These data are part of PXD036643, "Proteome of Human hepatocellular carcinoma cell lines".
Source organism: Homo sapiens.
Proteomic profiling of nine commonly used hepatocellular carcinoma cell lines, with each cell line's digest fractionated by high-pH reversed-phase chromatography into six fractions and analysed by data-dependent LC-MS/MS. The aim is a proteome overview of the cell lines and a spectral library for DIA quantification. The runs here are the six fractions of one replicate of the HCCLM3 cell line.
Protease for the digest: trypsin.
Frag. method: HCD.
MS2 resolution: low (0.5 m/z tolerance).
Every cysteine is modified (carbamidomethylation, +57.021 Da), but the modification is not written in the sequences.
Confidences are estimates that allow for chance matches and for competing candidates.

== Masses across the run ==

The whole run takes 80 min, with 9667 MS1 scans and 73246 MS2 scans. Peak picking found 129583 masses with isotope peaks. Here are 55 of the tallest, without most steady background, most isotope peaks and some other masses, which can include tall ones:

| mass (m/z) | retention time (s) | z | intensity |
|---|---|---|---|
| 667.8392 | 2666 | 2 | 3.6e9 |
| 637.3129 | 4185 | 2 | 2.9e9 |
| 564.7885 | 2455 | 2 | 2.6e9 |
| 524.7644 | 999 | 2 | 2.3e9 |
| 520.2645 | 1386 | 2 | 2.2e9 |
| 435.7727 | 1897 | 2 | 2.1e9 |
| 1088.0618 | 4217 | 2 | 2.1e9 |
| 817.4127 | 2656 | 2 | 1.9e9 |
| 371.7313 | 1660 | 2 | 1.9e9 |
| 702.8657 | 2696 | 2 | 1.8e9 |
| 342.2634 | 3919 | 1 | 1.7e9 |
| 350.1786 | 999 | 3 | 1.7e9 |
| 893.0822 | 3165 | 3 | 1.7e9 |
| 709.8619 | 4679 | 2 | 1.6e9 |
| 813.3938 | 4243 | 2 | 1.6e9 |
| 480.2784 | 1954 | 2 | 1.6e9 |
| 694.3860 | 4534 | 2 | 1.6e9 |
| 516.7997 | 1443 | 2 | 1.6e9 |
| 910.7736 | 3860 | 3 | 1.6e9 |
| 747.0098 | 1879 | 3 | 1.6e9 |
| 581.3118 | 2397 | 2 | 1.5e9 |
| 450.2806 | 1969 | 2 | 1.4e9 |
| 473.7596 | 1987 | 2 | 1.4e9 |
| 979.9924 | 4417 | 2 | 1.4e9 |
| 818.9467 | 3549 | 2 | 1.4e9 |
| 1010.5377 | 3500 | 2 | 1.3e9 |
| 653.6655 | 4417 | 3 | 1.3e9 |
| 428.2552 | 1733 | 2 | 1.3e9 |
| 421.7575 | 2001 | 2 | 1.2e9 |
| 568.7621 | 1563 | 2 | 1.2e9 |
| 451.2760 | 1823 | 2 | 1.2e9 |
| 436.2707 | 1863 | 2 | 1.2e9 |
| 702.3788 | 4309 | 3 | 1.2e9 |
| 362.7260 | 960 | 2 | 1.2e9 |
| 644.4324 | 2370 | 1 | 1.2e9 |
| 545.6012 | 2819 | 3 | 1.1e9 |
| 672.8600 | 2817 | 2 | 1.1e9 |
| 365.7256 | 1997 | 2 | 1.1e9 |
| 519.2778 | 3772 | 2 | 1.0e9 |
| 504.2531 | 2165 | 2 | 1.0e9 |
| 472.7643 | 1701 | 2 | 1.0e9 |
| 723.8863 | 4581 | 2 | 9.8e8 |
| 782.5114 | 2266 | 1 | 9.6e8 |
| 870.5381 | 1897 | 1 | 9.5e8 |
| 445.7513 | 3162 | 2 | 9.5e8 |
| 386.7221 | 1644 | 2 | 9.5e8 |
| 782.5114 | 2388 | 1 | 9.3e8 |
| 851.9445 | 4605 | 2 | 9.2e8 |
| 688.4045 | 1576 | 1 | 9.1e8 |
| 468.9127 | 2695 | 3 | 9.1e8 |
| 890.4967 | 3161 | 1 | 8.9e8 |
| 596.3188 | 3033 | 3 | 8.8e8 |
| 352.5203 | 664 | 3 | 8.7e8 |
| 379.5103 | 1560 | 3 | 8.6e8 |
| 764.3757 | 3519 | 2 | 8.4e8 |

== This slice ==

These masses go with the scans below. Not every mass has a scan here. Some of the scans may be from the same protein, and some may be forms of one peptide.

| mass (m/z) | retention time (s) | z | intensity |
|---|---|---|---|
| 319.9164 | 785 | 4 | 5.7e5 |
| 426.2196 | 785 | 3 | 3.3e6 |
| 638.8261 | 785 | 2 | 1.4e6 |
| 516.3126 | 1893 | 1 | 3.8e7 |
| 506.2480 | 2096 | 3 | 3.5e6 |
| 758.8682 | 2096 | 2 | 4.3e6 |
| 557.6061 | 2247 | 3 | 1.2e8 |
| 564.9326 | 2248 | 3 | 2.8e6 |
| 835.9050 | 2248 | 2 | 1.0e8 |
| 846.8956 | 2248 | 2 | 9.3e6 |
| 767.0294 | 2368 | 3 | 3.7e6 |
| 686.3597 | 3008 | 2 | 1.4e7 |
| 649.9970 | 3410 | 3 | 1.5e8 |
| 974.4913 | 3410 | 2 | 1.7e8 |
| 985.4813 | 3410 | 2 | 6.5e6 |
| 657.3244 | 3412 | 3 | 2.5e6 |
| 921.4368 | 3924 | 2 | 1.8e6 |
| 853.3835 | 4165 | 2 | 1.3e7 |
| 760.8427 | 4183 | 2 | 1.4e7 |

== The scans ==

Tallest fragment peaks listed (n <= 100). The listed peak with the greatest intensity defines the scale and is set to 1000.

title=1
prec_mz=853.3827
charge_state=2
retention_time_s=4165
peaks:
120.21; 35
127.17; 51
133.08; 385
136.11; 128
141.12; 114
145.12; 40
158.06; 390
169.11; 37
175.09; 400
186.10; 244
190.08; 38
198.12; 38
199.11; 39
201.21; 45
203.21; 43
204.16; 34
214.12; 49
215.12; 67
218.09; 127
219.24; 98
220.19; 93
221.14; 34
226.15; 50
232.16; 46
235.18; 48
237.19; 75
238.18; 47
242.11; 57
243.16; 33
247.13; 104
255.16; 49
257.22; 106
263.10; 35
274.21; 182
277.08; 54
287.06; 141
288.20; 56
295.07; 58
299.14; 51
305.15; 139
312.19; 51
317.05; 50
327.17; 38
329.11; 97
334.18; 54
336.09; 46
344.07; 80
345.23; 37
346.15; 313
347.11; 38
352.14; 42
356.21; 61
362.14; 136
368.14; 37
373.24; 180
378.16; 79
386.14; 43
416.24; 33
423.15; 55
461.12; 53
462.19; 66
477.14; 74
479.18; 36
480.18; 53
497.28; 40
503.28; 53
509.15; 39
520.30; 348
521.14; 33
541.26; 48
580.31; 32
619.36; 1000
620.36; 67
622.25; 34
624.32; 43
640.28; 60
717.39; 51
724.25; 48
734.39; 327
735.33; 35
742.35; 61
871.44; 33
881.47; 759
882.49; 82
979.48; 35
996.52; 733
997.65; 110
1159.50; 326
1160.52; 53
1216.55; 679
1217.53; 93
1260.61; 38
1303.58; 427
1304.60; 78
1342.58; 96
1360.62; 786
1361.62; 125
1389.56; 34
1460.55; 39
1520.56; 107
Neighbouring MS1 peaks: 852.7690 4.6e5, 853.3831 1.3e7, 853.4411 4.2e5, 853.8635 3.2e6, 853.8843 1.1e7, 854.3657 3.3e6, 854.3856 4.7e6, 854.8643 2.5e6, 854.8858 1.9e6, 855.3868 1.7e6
Candidate peptides:
#1 NACGSGYDFDVFVVR, 99%
Assignments: [(619.36, "y5"), (1360.62, "y12"), (881.47, "y7"), (996.52, "y8"), (1216.55, "y10"), (1303.58, "y11"), (175.09, "y1"), (158.06, "a2"), (520.30, "y4"), (734.39, "y6"), (1159.50, "y9"), (346.15, "b3"), (186.10, "b2"), (274.21, "y2"), (373.24, "y3"), (136.11, "immonium Y"), (1361.62, "y12 isotope"), (997.65, "y8 isotope"), (1520.56, "y13"), (257.22, "y2-NH3"), (329.11, "b3-NH3"), (1342.58, "y12-H2O"), (1217.53, "y10 isotope"), (882.49, "y7 isotope"), (1304.60, "y11 isotope"), (620.36, "y5 isotope"), (462.19, "a5"), (356.21, "y3-NH3"), (503.28, "y4-NH3"), (1160.52, "y9 isotope"), (717.39, "y6-NH3"), (386.14, "b4-NH3"), (169.11, "b2-NH3"), (979.48, "y8-NH3"), (735.33, "y6 isotope"), (521.14, "y4 isotope"), (580.31, "y9++")]

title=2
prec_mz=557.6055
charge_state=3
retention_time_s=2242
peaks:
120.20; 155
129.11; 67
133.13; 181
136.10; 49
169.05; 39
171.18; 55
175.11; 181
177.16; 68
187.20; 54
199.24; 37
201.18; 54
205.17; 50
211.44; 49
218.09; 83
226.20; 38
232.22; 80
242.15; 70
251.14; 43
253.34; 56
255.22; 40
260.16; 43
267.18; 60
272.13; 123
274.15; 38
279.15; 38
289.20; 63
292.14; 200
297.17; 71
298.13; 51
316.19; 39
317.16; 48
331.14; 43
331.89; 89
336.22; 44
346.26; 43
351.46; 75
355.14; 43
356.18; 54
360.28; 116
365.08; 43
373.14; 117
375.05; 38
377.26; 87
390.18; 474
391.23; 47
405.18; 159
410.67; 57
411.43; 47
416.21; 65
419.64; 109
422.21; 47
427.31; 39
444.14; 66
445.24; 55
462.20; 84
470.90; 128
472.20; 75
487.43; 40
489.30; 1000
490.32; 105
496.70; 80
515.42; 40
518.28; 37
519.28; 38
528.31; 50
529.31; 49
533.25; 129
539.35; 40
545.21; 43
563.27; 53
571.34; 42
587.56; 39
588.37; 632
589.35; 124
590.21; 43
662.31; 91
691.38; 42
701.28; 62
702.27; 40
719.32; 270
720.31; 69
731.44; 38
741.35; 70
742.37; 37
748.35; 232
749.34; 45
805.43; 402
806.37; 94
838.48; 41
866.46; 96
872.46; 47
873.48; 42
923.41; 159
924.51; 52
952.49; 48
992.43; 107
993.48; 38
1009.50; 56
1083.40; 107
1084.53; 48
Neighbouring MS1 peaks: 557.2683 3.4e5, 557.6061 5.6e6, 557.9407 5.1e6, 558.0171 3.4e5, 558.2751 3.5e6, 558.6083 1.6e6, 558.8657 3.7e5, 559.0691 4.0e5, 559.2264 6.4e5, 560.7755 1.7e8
Candidate peptides:
#1 PGHLQEGFGCVVTNR, 99%
Assignments: [(489.30, "y4"), (588.37, "y5"), (390.18, "y3"), (805.43, "y7"), (719.32, "b7"), (748.35, "y6"), (292.14, "b3"), (175.11, "y1"), (405.18, "b4"), (923.41, "b9"), (120.20, "immonium F"), (533.25, "b5"), (589.35, "y5 isotope"), (272.13, "y2-NH3"), (373.14, "y3-NH3"), (360.28, "b7++"), (1083.40, "b10"), (992.43, "y9-NH3"), (490.32, "y4 isotope"), (866.46, "b8"), (806.37, "y7 isotope"), (662.31, "b6"), (331.89, "b6++"), (377.26, "a4"), (462.20, "b9++"), (472.20, "y4-NH3"), (720.31, "b7 isotope"), (289.20, "y2"), (701.28, "b7-H2O"), (1009.50, "y9"), (924.51, "b9 isotope"), (1084.53, "b10 isotope"), (952.49, "y8"), (391.23, "y3 isotope"), (749.34, "y6 isotope"), (571.34, "y5-NH3"), (274.15, "b3-H2O"), (993.48, "y9-NH3 isotope")]

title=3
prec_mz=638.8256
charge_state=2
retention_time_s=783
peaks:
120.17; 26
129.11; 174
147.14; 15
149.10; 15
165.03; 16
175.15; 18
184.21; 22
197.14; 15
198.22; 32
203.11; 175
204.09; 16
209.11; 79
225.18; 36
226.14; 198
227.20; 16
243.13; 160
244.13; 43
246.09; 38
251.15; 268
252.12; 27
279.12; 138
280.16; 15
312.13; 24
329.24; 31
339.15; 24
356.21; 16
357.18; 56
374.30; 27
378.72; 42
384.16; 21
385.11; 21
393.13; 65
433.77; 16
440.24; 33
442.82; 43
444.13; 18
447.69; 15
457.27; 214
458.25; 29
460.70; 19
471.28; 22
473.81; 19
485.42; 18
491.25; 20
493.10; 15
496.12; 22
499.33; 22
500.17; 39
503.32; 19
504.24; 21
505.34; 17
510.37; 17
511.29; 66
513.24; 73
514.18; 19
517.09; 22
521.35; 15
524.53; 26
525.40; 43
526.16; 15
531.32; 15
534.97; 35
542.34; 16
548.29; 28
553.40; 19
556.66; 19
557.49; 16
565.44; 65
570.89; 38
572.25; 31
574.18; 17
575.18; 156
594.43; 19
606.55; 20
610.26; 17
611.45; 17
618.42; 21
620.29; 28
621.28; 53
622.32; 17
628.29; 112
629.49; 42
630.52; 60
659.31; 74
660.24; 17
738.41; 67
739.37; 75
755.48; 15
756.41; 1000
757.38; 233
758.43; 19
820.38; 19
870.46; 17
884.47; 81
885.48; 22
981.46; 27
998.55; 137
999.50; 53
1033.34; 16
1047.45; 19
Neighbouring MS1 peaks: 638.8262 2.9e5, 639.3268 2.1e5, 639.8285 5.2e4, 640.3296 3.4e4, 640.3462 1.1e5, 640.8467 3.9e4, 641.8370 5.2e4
Candidate peptides:
#1 FMNKPSDGRPK, 99%
Assignments: [(756.41, "y7"), (251.15, "a2"), (757.38, "y7 isotope"), (457.27, "y4"), (226.14, "y2-H2O"), (129.11, "y1-H2O"), (279.12, "b2"), (998.55, "y9"), (884.47, "y8"), (739.37, "y7-NH3"), (659.31, "y6"), (738.41, "y7-H2O"), (393.13, "b3"), (999.50, "y9 isotope"), (442.82, "y8++"), (244.13, "y2"), (378.72, "y7++"), (440.24, "y4-NH3"), (572.25, "y5"), (458.25, "y4 isotope"), (981.46, "y9-NH3"), (885.48, "y8 isotope"), (618.42, "b5"), (504.24, "b4-NH3"), (660.24, "y6 isotope")]

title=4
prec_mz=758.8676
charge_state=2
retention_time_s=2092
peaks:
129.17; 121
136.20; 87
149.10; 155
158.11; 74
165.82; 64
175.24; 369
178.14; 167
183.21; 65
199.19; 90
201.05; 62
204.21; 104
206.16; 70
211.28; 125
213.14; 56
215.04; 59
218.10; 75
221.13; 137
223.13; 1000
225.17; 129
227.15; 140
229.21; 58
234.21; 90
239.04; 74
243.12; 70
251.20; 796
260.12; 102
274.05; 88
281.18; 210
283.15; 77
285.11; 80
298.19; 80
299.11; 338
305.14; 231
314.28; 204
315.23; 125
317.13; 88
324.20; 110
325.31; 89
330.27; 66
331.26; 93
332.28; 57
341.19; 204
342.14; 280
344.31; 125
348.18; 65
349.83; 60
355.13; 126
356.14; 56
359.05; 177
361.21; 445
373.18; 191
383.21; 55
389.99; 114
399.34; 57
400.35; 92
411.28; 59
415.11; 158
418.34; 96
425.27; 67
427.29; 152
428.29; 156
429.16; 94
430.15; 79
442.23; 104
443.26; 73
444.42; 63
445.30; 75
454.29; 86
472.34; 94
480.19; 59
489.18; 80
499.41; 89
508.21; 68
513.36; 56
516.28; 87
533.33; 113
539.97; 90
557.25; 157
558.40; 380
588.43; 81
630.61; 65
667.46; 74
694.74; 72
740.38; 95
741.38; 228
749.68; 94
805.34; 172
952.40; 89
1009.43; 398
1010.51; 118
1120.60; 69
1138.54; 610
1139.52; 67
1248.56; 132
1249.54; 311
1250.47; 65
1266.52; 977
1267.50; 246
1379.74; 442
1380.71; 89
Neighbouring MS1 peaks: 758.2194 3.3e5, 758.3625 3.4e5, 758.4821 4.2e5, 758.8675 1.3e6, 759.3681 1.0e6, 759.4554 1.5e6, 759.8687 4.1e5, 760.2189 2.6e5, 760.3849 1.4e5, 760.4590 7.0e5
Against scan 2, the neutral mass is about 154.07 Da lighter. Shared peaks include scan 2's y1, y3, y4, y5, y7, y8 and y9. Shifted by that mass: that scan's b4 to 251.20 (b2 here), b6 to 508.21 (b4 here).
Candidate peptides:
#1 HLQEGFGCVVTNR, 99%
Assignments: [(223.13, "a2"), (1266.52, "y11"), (251.20, "b2"), (1138.54, "y10"), (361.21, "b3-H2O"), (1379.74, "y12"), (1009.43, "y9"), (175.24, "y1"), (1249.54, "y11-NH3"), (1267.50, "y11 isotope"), (373.18, "y3-NH3"), (805.34, "y7"), (1248.56, "y11-H2O"), (389.99, "y3"), (472.34, "y4-NH3"), (749.68, "prec-H2O++"), (1380.71, "y12 isotope"), (952.40, "y8"), (588.43, "y5"), (489.18, "y4"), (158.11, "y1-NH3"), (1120.60, "y10-H2O"), (508.21, "b4"), (1139.52, "y10 isotope"), (1250.47, "y11-NH3 isotope"), (480.19, "a4")]

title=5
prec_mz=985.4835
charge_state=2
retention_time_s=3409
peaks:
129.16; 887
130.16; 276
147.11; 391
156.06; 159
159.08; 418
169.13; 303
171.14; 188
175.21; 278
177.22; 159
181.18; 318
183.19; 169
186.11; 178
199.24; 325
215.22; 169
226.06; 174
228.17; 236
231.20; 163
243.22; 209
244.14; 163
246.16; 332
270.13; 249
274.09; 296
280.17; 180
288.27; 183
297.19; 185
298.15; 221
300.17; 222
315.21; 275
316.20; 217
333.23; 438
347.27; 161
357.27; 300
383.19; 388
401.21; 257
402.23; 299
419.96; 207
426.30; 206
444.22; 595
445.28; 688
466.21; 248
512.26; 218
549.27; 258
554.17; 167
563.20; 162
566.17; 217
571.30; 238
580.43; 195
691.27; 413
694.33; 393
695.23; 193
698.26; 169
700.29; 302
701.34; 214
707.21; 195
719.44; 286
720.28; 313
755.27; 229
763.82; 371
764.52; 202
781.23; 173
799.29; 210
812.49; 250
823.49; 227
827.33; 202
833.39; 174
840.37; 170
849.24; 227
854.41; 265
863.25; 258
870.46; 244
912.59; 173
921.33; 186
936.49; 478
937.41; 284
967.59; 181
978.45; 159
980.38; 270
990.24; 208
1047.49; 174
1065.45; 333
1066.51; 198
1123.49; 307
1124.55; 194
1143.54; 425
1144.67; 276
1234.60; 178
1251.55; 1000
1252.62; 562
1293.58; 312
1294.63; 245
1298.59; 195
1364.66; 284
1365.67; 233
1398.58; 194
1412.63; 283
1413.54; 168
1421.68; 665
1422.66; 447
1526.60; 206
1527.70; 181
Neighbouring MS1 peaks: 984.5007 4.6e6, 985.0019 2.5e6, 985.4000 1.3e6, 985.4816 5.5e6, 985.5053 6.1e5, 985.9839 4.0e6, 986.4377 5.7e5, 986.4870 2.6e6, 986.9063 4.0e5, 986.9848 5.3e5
Candidate peptides:
#1 KGFSEGLWEIENNPTVK, carrying a sodium ion in place of a proton (+21.982 Da) at an undetermined site, 90%
Assignments: [(1251.55, "y10"), (129.16, "y1-H2O"), (1421.68, "y12"), (444.22, "y4"), (1252.62, "y10 isotope"), (936.49, "y8"), (1422.66, "y12 isotope"), (333.23, "b3"), (159.08, "immonium W"), (147.11, "y1"), (763.82, "b13++"), (1065.45, "y9"), (246.16, "y2"), (169.13, "b2-NH3"), (402.23, "b4-H2O"), (719.44, "b7"), (937.41, "y8 isotope"), (1364.66, "y11"), (1412.63, "b12"), (315.21, "b3-H2O"), (549.27, "b5"), (228.17, "y2-H2O"), (1365.67, "y11 isotope"), (823.49, "y7"), (1526.60, "b13"), (1066.51, "y9 isotope"), (1298.59, "b11"), (1527.70, "b13 isotope"), (186.11, "b2"), (1234.60, "y10-NH3"), (1047.49, "y9-H2O"), (912.59, "b16++ or y16-H2O++"), (1413.54, "b12 isotope"), (347.27, "y3")]

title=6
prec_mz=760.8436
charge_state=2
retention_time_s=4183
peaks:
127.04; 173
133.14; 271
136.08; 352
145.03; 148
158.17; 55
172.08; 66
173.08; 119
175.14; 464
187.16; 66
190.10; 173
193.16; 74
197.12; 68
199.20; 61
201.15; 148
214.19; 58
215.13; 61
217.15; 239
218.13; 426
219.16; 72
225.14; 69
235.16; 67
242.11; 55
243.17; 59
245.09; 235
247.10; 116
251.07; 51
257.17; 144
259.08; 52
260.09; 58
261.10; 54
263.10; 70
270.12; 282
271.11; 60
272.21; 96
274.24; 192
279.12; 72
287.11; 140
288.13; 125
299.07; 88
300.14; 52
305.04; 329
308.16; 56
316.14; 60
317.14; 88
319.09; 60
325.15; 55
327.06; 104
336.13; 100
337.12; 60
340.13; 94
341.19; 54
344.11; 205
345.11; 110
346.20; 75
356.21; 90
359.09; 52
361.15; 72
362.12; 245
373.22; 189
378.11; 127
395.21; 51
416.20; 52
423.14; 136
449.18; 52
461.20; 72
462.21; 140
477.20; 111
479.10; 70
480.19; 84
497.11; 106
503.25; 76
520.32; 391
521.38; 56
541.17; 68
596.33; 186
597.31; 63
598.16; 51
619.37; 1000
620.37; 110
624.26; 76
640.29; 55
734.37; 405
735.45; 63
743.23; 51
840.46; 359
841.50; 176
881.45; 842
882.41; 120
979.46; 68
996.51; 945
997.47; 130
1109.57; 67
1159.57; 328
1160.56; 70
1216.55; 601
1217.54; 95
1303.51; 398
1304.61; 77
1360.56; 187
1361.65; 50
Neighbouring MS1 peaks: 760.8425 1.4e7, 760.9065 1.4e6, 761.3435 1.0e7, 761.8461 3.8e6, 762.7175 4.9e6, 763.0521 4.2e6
Compared with scan 1, the neutral mass is about 185.08 Da lighter. Shared peaks include that scan's y5, y6, y7, y8, y9, y10, y11 and y12.
Candidate peptides:
#1 CGSGYDFDVFVVR, 99%
Assignments: [(619.37, "y5"), (996.51, "y8"), (881.45, "y7"), (1216.55, "y10"), (175.14, "y1"), (218.13, "b2"), (734.37, "y6"), (1303.51, "y11"), (520.32, "y4"), (136.08, "immonium Y"), (305.04, "b3"), (1159.57, "y9"), (133.14, "a1"), (362.12, "b4"), (344.11, "b4-H2O"), (274.24, "y2"), (373.22, "y3"), (1360.56, "y12"), (190.10, "a2"), (257.17, "y2-NH3"), (287.11, "b3-H2O"), (997.47, "y8 isotope"), (882.41, "y7 isotope"), (620.37, "y5 isotope"), (497.11, "a5"), (1217.54, "y10 isotope"), (356.21, "y3-NH3"), (1304.61, "y11 isotope"), (503.25, "y4-NH3"), (1160.56, "y9 isotope"), (979.46, "y8-NH3"), (735.45, "y6 isotope"), (521.38, "y4 isotope"), (640.29, "b6"), (1361.65, "y12 isotope")]

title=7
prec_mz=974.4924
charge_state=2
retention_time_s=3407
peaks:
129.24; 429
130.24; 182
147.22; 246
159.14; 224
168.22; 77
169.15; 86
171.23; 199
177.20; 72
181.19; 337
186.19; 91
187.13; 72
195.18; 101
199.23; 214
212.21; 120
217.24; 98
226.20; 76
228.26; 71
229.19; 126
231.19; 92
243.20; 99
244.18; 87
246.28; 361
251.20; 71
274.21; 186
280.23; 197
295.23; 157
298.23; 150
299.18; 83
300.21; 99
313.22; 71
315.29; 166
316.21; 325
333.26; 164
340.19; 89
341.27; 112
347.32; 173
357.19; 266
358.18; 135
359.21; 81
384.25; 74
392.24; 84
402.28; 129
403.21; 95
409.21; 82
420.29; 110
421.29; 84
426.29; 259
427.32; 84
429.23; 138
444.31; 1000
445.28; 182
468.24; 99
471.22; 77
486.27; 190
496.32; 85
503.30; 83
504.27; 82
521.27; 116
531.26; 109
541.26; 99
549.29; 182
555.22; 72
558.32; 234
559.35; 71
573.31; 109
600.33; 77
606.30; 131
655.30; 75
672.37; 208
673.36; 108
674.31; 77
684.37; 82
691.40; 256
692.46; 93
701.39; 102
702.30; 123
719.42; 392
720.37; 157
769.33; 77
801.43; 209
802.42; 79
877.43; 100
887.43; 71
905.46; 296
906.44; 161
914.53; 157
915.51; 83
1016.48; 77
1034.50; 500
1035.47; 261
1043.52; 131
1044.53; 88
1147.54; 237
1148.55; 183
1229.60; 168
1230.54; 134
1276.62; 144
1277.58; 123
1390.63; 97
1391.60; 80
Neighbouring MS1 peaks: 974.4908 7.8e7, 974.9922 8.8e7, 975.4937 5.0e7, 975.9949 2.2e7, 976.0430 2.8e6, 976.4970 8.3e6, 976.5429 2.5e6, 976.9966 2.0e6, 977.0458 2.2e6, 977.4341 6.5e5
Relative to scan 5, the neutral mass is about 21.98 Da lighter. The peaks in common include scan 5's b2, b3, b5, b7, y1, y2, y3 and y4. Moved by the same mass: that scan's b11 to 1276.62, b12 to 1390.63, y7 to 801.43, y8 to 914.53, y9 to 1043.52.
Candidate peptides:
#1 KGFSEGLWEIENNPTVK, 99%
Assignments: [(444.31, "y4"), (1034.50, "b9"), (129.24, "y1-H2O"), (719.42, "b7"), (246.28, "y2"), (316.21, "b3-NH3"), (905.46, "b8"), (1035.47, "b9 isotope"), (426.29, "y4-H2O"), (691.40, "a7"), (147.22, "y1"), (1147.54, "b10"), (558.32, "y5"), (159.14, "immonium W"), (801.43, "y7"), (672.37, "y6"), (1148.55, "b10 isotope"), (549.29, "b5"), (445.28, "y4 isotope"), (347.32, "y3"), (1229.60, "y10"), (315.29, "b3-H2O"), (333.26, "b3"), (906.44, "b8 isotope"), (720.37, "b7 isotope"), (914.53, "y8"), (1276.62, "b11"), (1230.54, "y10 isotope"), (1043.52, "y9"), (606.30, "b6"), (402.28, "b4-H2O"), (229.19, "y2-NH3"), (702.30, "b7-NH3"), (1277.58, "b11 isotope"), (521.27, "a5"), (420.29, "b4"), (531.26, "b5-H2O"), (673.36, "y6 isotope"), (701.39, "b7-H2O"), (877.43, "a8"), (1390.63, "b12"), (186.19, "b2"), (1044.53, "y9 isotope"), (169.15, "b2-NH3"), (392.24, "a4"), (915.51, "y8 isotope"), (1391.60, "b12 isotope"), (802.42, "y7 isotope"), (1016.48, "b9-H2O"), (168.22, "b2-H2O"), (655.30, "y6-NH3"), (228.26, "y2-H2O"), (887.43, "b8-H2O"), (559.35, "y5 isotope")]

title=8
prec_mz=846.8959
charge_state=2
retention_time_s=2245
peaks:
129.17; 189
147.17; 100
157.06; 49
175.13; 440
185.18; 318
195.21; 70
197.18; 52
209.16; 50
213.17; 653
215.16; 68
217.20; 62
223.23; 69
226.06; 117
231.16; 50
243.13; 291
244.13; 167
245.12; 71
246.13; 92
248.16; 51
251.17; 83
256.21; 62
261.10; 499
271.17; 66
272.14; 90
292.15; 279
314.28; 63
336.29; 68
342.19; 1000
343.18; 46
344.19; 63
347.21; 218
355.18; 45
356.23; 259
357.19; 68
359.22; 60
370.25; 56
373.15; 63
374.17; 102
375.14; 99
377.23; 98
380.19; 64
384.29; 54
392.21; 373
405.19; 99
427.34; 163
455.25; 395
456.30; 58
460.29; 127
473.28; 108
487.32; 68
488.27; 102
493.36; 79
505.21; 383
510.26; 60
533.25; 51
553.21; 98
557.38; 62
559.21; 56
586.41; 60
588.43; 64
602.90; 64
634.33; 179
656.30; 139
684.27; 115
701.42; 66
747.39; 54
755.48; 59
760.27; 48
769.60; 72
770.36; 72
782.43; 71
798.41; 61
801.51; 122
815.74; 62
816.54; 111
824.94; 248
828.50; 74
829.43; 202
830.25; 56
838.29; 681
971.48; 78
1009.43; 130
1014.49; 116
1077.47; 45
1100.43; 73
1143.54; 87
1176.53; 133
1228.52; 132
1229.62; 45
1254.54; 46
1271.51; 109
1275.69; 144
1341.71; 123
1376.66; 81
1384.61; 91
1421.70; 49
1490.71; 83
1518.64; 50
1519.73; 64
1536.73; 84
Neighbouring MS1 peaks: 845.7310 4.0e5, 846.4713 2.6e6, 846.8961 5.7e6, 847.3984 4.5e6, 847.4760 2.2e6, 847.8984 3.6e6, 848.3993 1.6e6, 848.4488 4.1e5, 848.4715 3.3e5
Relative to scan 2, this peptide measures about 21.98 Da heavier. Shared peaks include that scan's b3, b4, b5, y1, y5 and y9. Shifted by that mass, divided by the ion's charge: scan 2's b6 to 684.27, b9++ to 473.28.
Candidate peptides:
#1 PGHLQEGFGCVVTNR plus a sodium ion in place of a proton (+21.982 Da), site not determined, 90%
Assignments: [(838.29, "prec-H2O++"), (175.13, "y1"), (505.21, "y9++ or a5"), (292.15, "b3"), (656.30, "a6"), (1176.53, "a11"), (1009.43, "y9"), (684.27, "b6"), (1271.51, "y11-NH3"), (473.28, "b9++"), (405.19, "b4"), (377.23, "a4"), (553.21, "b10++"), (1384.61, "y12-NH3"), (272.14, "y2-NH3"), (1143.54, "y10-NH3"), (1490.71, "a14"), (1376.66, "a13"), (701.42, "y12++"), (271.17, "y2-H2O"), (588.43, "y5"), (373.15, "y3-NH3"), (798.41, "y14++"), (533.25, "b5"), (1518.64, "b14"), (157.06, "y1-H2O"), (1077.47, "a10")]

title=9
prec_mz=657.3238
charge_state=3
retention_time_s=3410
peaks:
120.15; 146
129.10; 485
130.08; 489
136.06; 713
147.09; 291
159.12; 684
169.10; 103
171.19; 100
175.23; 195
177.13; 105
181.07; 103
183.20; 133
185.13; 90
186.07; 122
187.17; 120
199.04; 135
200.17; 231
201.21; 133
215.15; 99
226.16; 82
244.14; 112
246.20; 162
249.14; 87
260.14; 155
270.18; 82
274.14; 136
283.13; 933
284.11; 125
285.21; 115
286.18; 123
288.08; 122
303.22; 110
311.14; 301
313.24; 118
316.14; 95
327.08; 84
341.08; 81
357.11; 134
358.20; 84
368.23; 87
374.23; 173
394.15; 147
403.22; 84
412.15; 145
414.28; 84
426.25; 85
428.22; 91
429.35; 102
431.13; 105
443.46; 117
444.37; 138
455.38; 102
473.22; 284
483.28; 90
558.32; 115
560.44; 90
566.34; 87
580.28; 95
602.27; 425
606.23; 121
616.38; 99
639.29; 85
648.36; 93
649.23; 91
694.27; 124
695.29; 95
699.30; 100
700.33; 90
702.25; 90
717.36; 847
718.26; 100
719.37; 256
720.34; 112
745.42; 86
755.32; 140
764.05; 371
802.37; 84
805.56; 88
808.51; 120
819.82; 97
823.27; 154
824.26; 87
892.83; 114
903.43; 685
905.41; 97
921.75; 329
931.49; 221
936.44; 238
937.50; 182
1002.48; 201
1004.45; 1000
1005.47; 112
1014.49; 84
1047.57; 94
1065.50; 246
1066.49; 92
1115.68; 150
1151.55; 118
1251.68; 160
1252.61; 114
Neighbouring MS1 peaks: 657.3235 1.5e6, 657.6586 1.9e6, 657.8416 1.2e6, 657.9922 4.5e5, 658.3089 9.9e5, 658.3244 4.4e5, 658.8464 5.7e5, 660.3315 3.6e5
Candidate peptides: no reliable match

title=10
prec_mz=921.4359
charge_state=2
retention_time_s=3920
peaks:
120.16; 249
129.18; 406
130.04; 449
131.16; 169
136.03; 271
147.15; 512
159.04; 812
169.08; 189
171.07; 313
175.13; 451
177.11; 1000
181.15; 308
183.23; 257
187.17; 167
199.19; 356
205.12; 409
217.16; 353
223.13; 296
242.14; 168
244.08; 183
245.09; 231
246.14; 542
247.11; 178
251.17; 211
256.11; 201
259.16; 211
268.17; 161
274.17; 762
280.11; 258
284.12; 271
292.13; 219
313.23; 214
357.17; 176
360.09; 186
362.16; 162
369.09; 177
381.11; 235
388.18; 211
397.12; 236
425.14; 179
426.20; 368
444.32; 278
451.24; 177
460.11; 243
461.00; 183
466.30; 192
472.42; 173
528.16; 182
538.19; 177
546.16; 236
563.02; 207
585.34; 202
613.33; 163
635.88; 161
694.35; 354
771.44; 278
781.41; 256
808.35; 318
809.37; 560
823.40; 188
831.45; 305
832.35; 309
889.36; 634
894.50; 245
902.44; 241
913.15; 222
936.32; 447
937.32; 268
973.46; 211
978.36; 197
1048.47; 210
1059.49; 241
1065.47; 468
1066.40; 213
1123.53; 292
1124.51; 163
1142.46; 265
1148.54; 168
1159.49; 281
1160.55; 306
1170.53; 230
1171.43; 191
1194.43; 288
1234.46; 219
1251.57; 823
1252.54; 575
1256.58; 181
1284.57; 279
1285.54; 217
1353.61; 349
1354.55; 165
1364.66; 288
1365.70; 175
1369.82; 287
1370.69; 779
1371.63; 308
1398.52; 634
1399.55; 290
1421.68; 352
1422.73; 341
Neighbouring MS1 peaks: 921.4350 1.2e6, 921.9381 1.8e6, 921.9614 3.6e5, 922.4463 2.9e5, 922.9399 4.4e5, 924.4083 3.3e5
Against scan 5, the neutral mass is about 128.10 Da lighter. Shared peaks include scan 5's y2, y4, y7, y8, y9, y10, y11 and y12. Moved by the same mass: scan 5's b3 to 205.12 (b2 here), b11 to 1170.53 (b10 here), b12 to 1284.57 (b11 here), b13 to 1398.52 (b12 here).
Candidate peptides:
#1 GFSEGLWEIENNPTVK with a sodium ion in place of a proton (+21.982 Da) (unlocalised), 90%
Assignments: [(177.11, "a2"), (1251.57, "y10"), (159.04, "immonium W"), (274.17, "b3-H2O"), (1398.52, "b12"), (1252.54, "y10 isotope"), (246.14, "y2"), (147.15, "y1"), (1065.47, "y9"), (936.32, "y8"), (205.12, "b2"), (1421.68, "y12"), (1422.73, "y12 isotope"), (1399.55, "b12 isotope"), (1364.66, "y11"), (1284.57, "b11"), (444.32, "y4"), (937.32, "y8 isotope"), (1142.46, "a10"), (120.16, "immonium F"), (460.11, "b5-H2O"), (1170.53, "b10"), (292.13, "b3"), (1285.54, "b11 isotope"), (1066.40, "y9 isotope"), (1048.47, "y9-NH3"), (1171.43, "b10 isotope"), (823.40, "y7"), (1365.70, "y11 isotope")]

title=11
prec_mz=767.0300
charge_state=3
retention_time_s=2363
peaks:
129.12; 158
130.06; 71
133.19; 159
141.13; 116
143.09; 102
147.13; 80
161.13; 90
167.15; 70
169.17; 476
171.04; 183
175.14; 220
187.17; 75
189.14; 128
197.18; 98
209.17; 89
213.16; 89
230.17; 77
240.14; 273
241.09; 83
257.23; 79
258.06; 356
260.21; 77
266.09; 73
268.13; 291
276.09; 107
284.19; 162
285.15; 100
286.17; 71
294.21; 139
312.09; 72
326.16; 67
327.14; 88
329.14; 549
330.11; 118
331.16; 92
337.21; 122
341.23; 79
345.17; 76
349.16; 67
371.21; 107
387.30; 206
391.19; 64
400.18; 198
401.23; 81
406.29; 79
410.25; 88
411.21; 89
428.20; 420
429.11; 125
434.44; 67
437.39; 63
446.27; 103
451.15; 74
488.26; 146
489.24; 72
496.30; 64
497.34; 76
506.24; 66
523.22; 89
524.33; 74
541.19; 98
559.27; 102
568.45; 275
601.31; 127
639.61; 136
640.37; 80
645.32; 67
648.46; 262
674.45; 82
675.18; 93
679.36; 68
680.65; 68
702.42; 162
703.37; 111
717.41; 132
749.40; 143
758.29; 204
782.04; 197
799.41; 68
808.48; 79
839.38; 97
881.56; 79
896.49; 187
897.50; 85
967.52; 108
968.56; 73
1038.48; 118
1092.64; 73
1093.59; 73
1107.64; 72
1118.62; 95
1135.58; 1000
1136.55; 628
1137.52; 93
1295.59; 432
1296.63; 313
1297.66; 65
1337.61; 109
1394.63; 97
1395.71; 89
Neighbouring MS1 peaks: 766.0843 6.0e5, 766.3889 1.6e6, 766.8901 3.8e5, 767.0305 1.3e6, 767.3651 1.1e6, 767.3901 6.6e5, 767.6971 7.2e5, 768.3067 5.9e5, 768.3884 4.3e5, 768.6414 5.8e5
Candidate peptides:
#1 STSSTLCPAVCPAAGHTLTPDR, 99%
Assignments: [(1135.58, "y11"), (1136.55, "y11 isotope"), (1295.59, "y12"), (258.06, "b3-H2O"), (1296.63, "y12 isotope"), (568.45, "y11++"), (648.46, "y12++"), (175.14, "y1"), (387.30, "y3"), (782.04, "y15++"), (896.49, "y8"), (171.04, "b2-H2O"), (702.42, "y6"), (488.26, "y4"), (189.14, "b2"), (601.31, "y5"), (1038.48, "y10"), (967.52, "y9"), (276.09, "b3"), (446.27, "b5-H2O"), (559.27, "b6-H2O or y11-H2O++"), (1394.63, "y13"), (839.38, "y7"), (1118.62, "y11-NH3"), (161.13, "a2"), (1395.71, "y13 isotope"), (897.50, "y8 isotope"), (345.17, "b4-H2O"), (968.56, "y9 isotope"), (799.41, "b16++")]

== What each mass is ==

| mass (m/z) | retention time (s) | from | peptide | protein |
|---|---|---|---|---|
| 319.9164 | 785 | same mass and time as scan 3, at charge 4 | FMNKPSDGRPK | NDUFV1 |
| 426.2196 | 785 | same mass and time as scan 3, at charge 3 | FMNKPSDGRPK | NDUFV1 |
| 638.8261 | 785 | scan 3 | FMNKPSDGRPK | NDUFV1 |
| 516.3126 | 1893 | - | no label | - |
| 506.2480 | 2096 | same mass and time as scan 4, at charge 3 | HLQEGFGCVVTNR | SERBP1 |
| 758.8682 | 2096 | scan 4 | HLQEGFGCVVTNR | SERBP1 |
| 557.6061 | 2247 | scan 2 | PGHLQEGFGCVVTNR | SERBP1 |
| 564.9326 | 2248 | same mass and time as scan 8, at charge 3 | PGHLQEGFGCVVTNR, carrying a sodium ion in place of a proton (+21.982 Da) at an undetermined site | SERBP1 |
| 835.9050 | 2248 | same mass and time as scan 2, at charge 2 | PGHLQEGFGCVVTNR | SERBP1 |
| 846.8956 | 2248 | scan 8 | PGHLQEGFGCVVTNR and a sodium ion in place of a proton (+21.982 Da), position not fixed by the fragments | SERBP1 |
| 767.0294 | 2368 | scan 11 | STSSTLCPAVCPAAGHTLTPDR | RAB3IL1 |
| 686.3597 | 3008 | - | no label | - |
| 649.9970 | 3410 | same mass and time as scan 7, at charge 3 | KGFSEGLWEIENNPTVK | HDGF |
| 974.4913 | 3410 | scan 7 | KGFSEGLWEIENNPTVK | HDGF |
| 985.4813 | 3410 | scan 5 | KGFSEGLWEIENNPTVK with a sodium ion in place of a proton (+21.982 Da); the site is not settled | HDGF |
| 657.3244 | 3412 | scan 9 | no label | - |
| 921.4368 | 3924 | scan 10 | GFSEGLWEIENNPTVK, carrying a sodium ion in place of a proton (+21.982 Da) at an undetermined site | HDGF |
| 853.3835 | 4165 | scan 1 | NACGSGYDFDVFVVR | NDUFV1 |
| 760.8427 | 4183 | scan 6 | CGSGYDFDVFVVR | NDUFV1 |

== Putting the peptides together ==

- Scans 1, 3 and 6: 3 peptides of NADH dehydrogenase [ubiquinone] flavoprotein 1, mitochondrial (NDUFV1, P49821). These scans cover residues 101-111 and 185-199 of its 464 residues.
- Scans 2, 4 and 8: 2 peptides of SERPINE1 mRNA-binding protein 1 (SERBP1, Q8NC51). These scans cover residues 2-16 of its 408 residues.
- Scans 5, 7 and 10: 2 peptides of Hepatoma-derived growth factor (HDGF, P51858). These scans cover residues 80-96 of its 240 residues.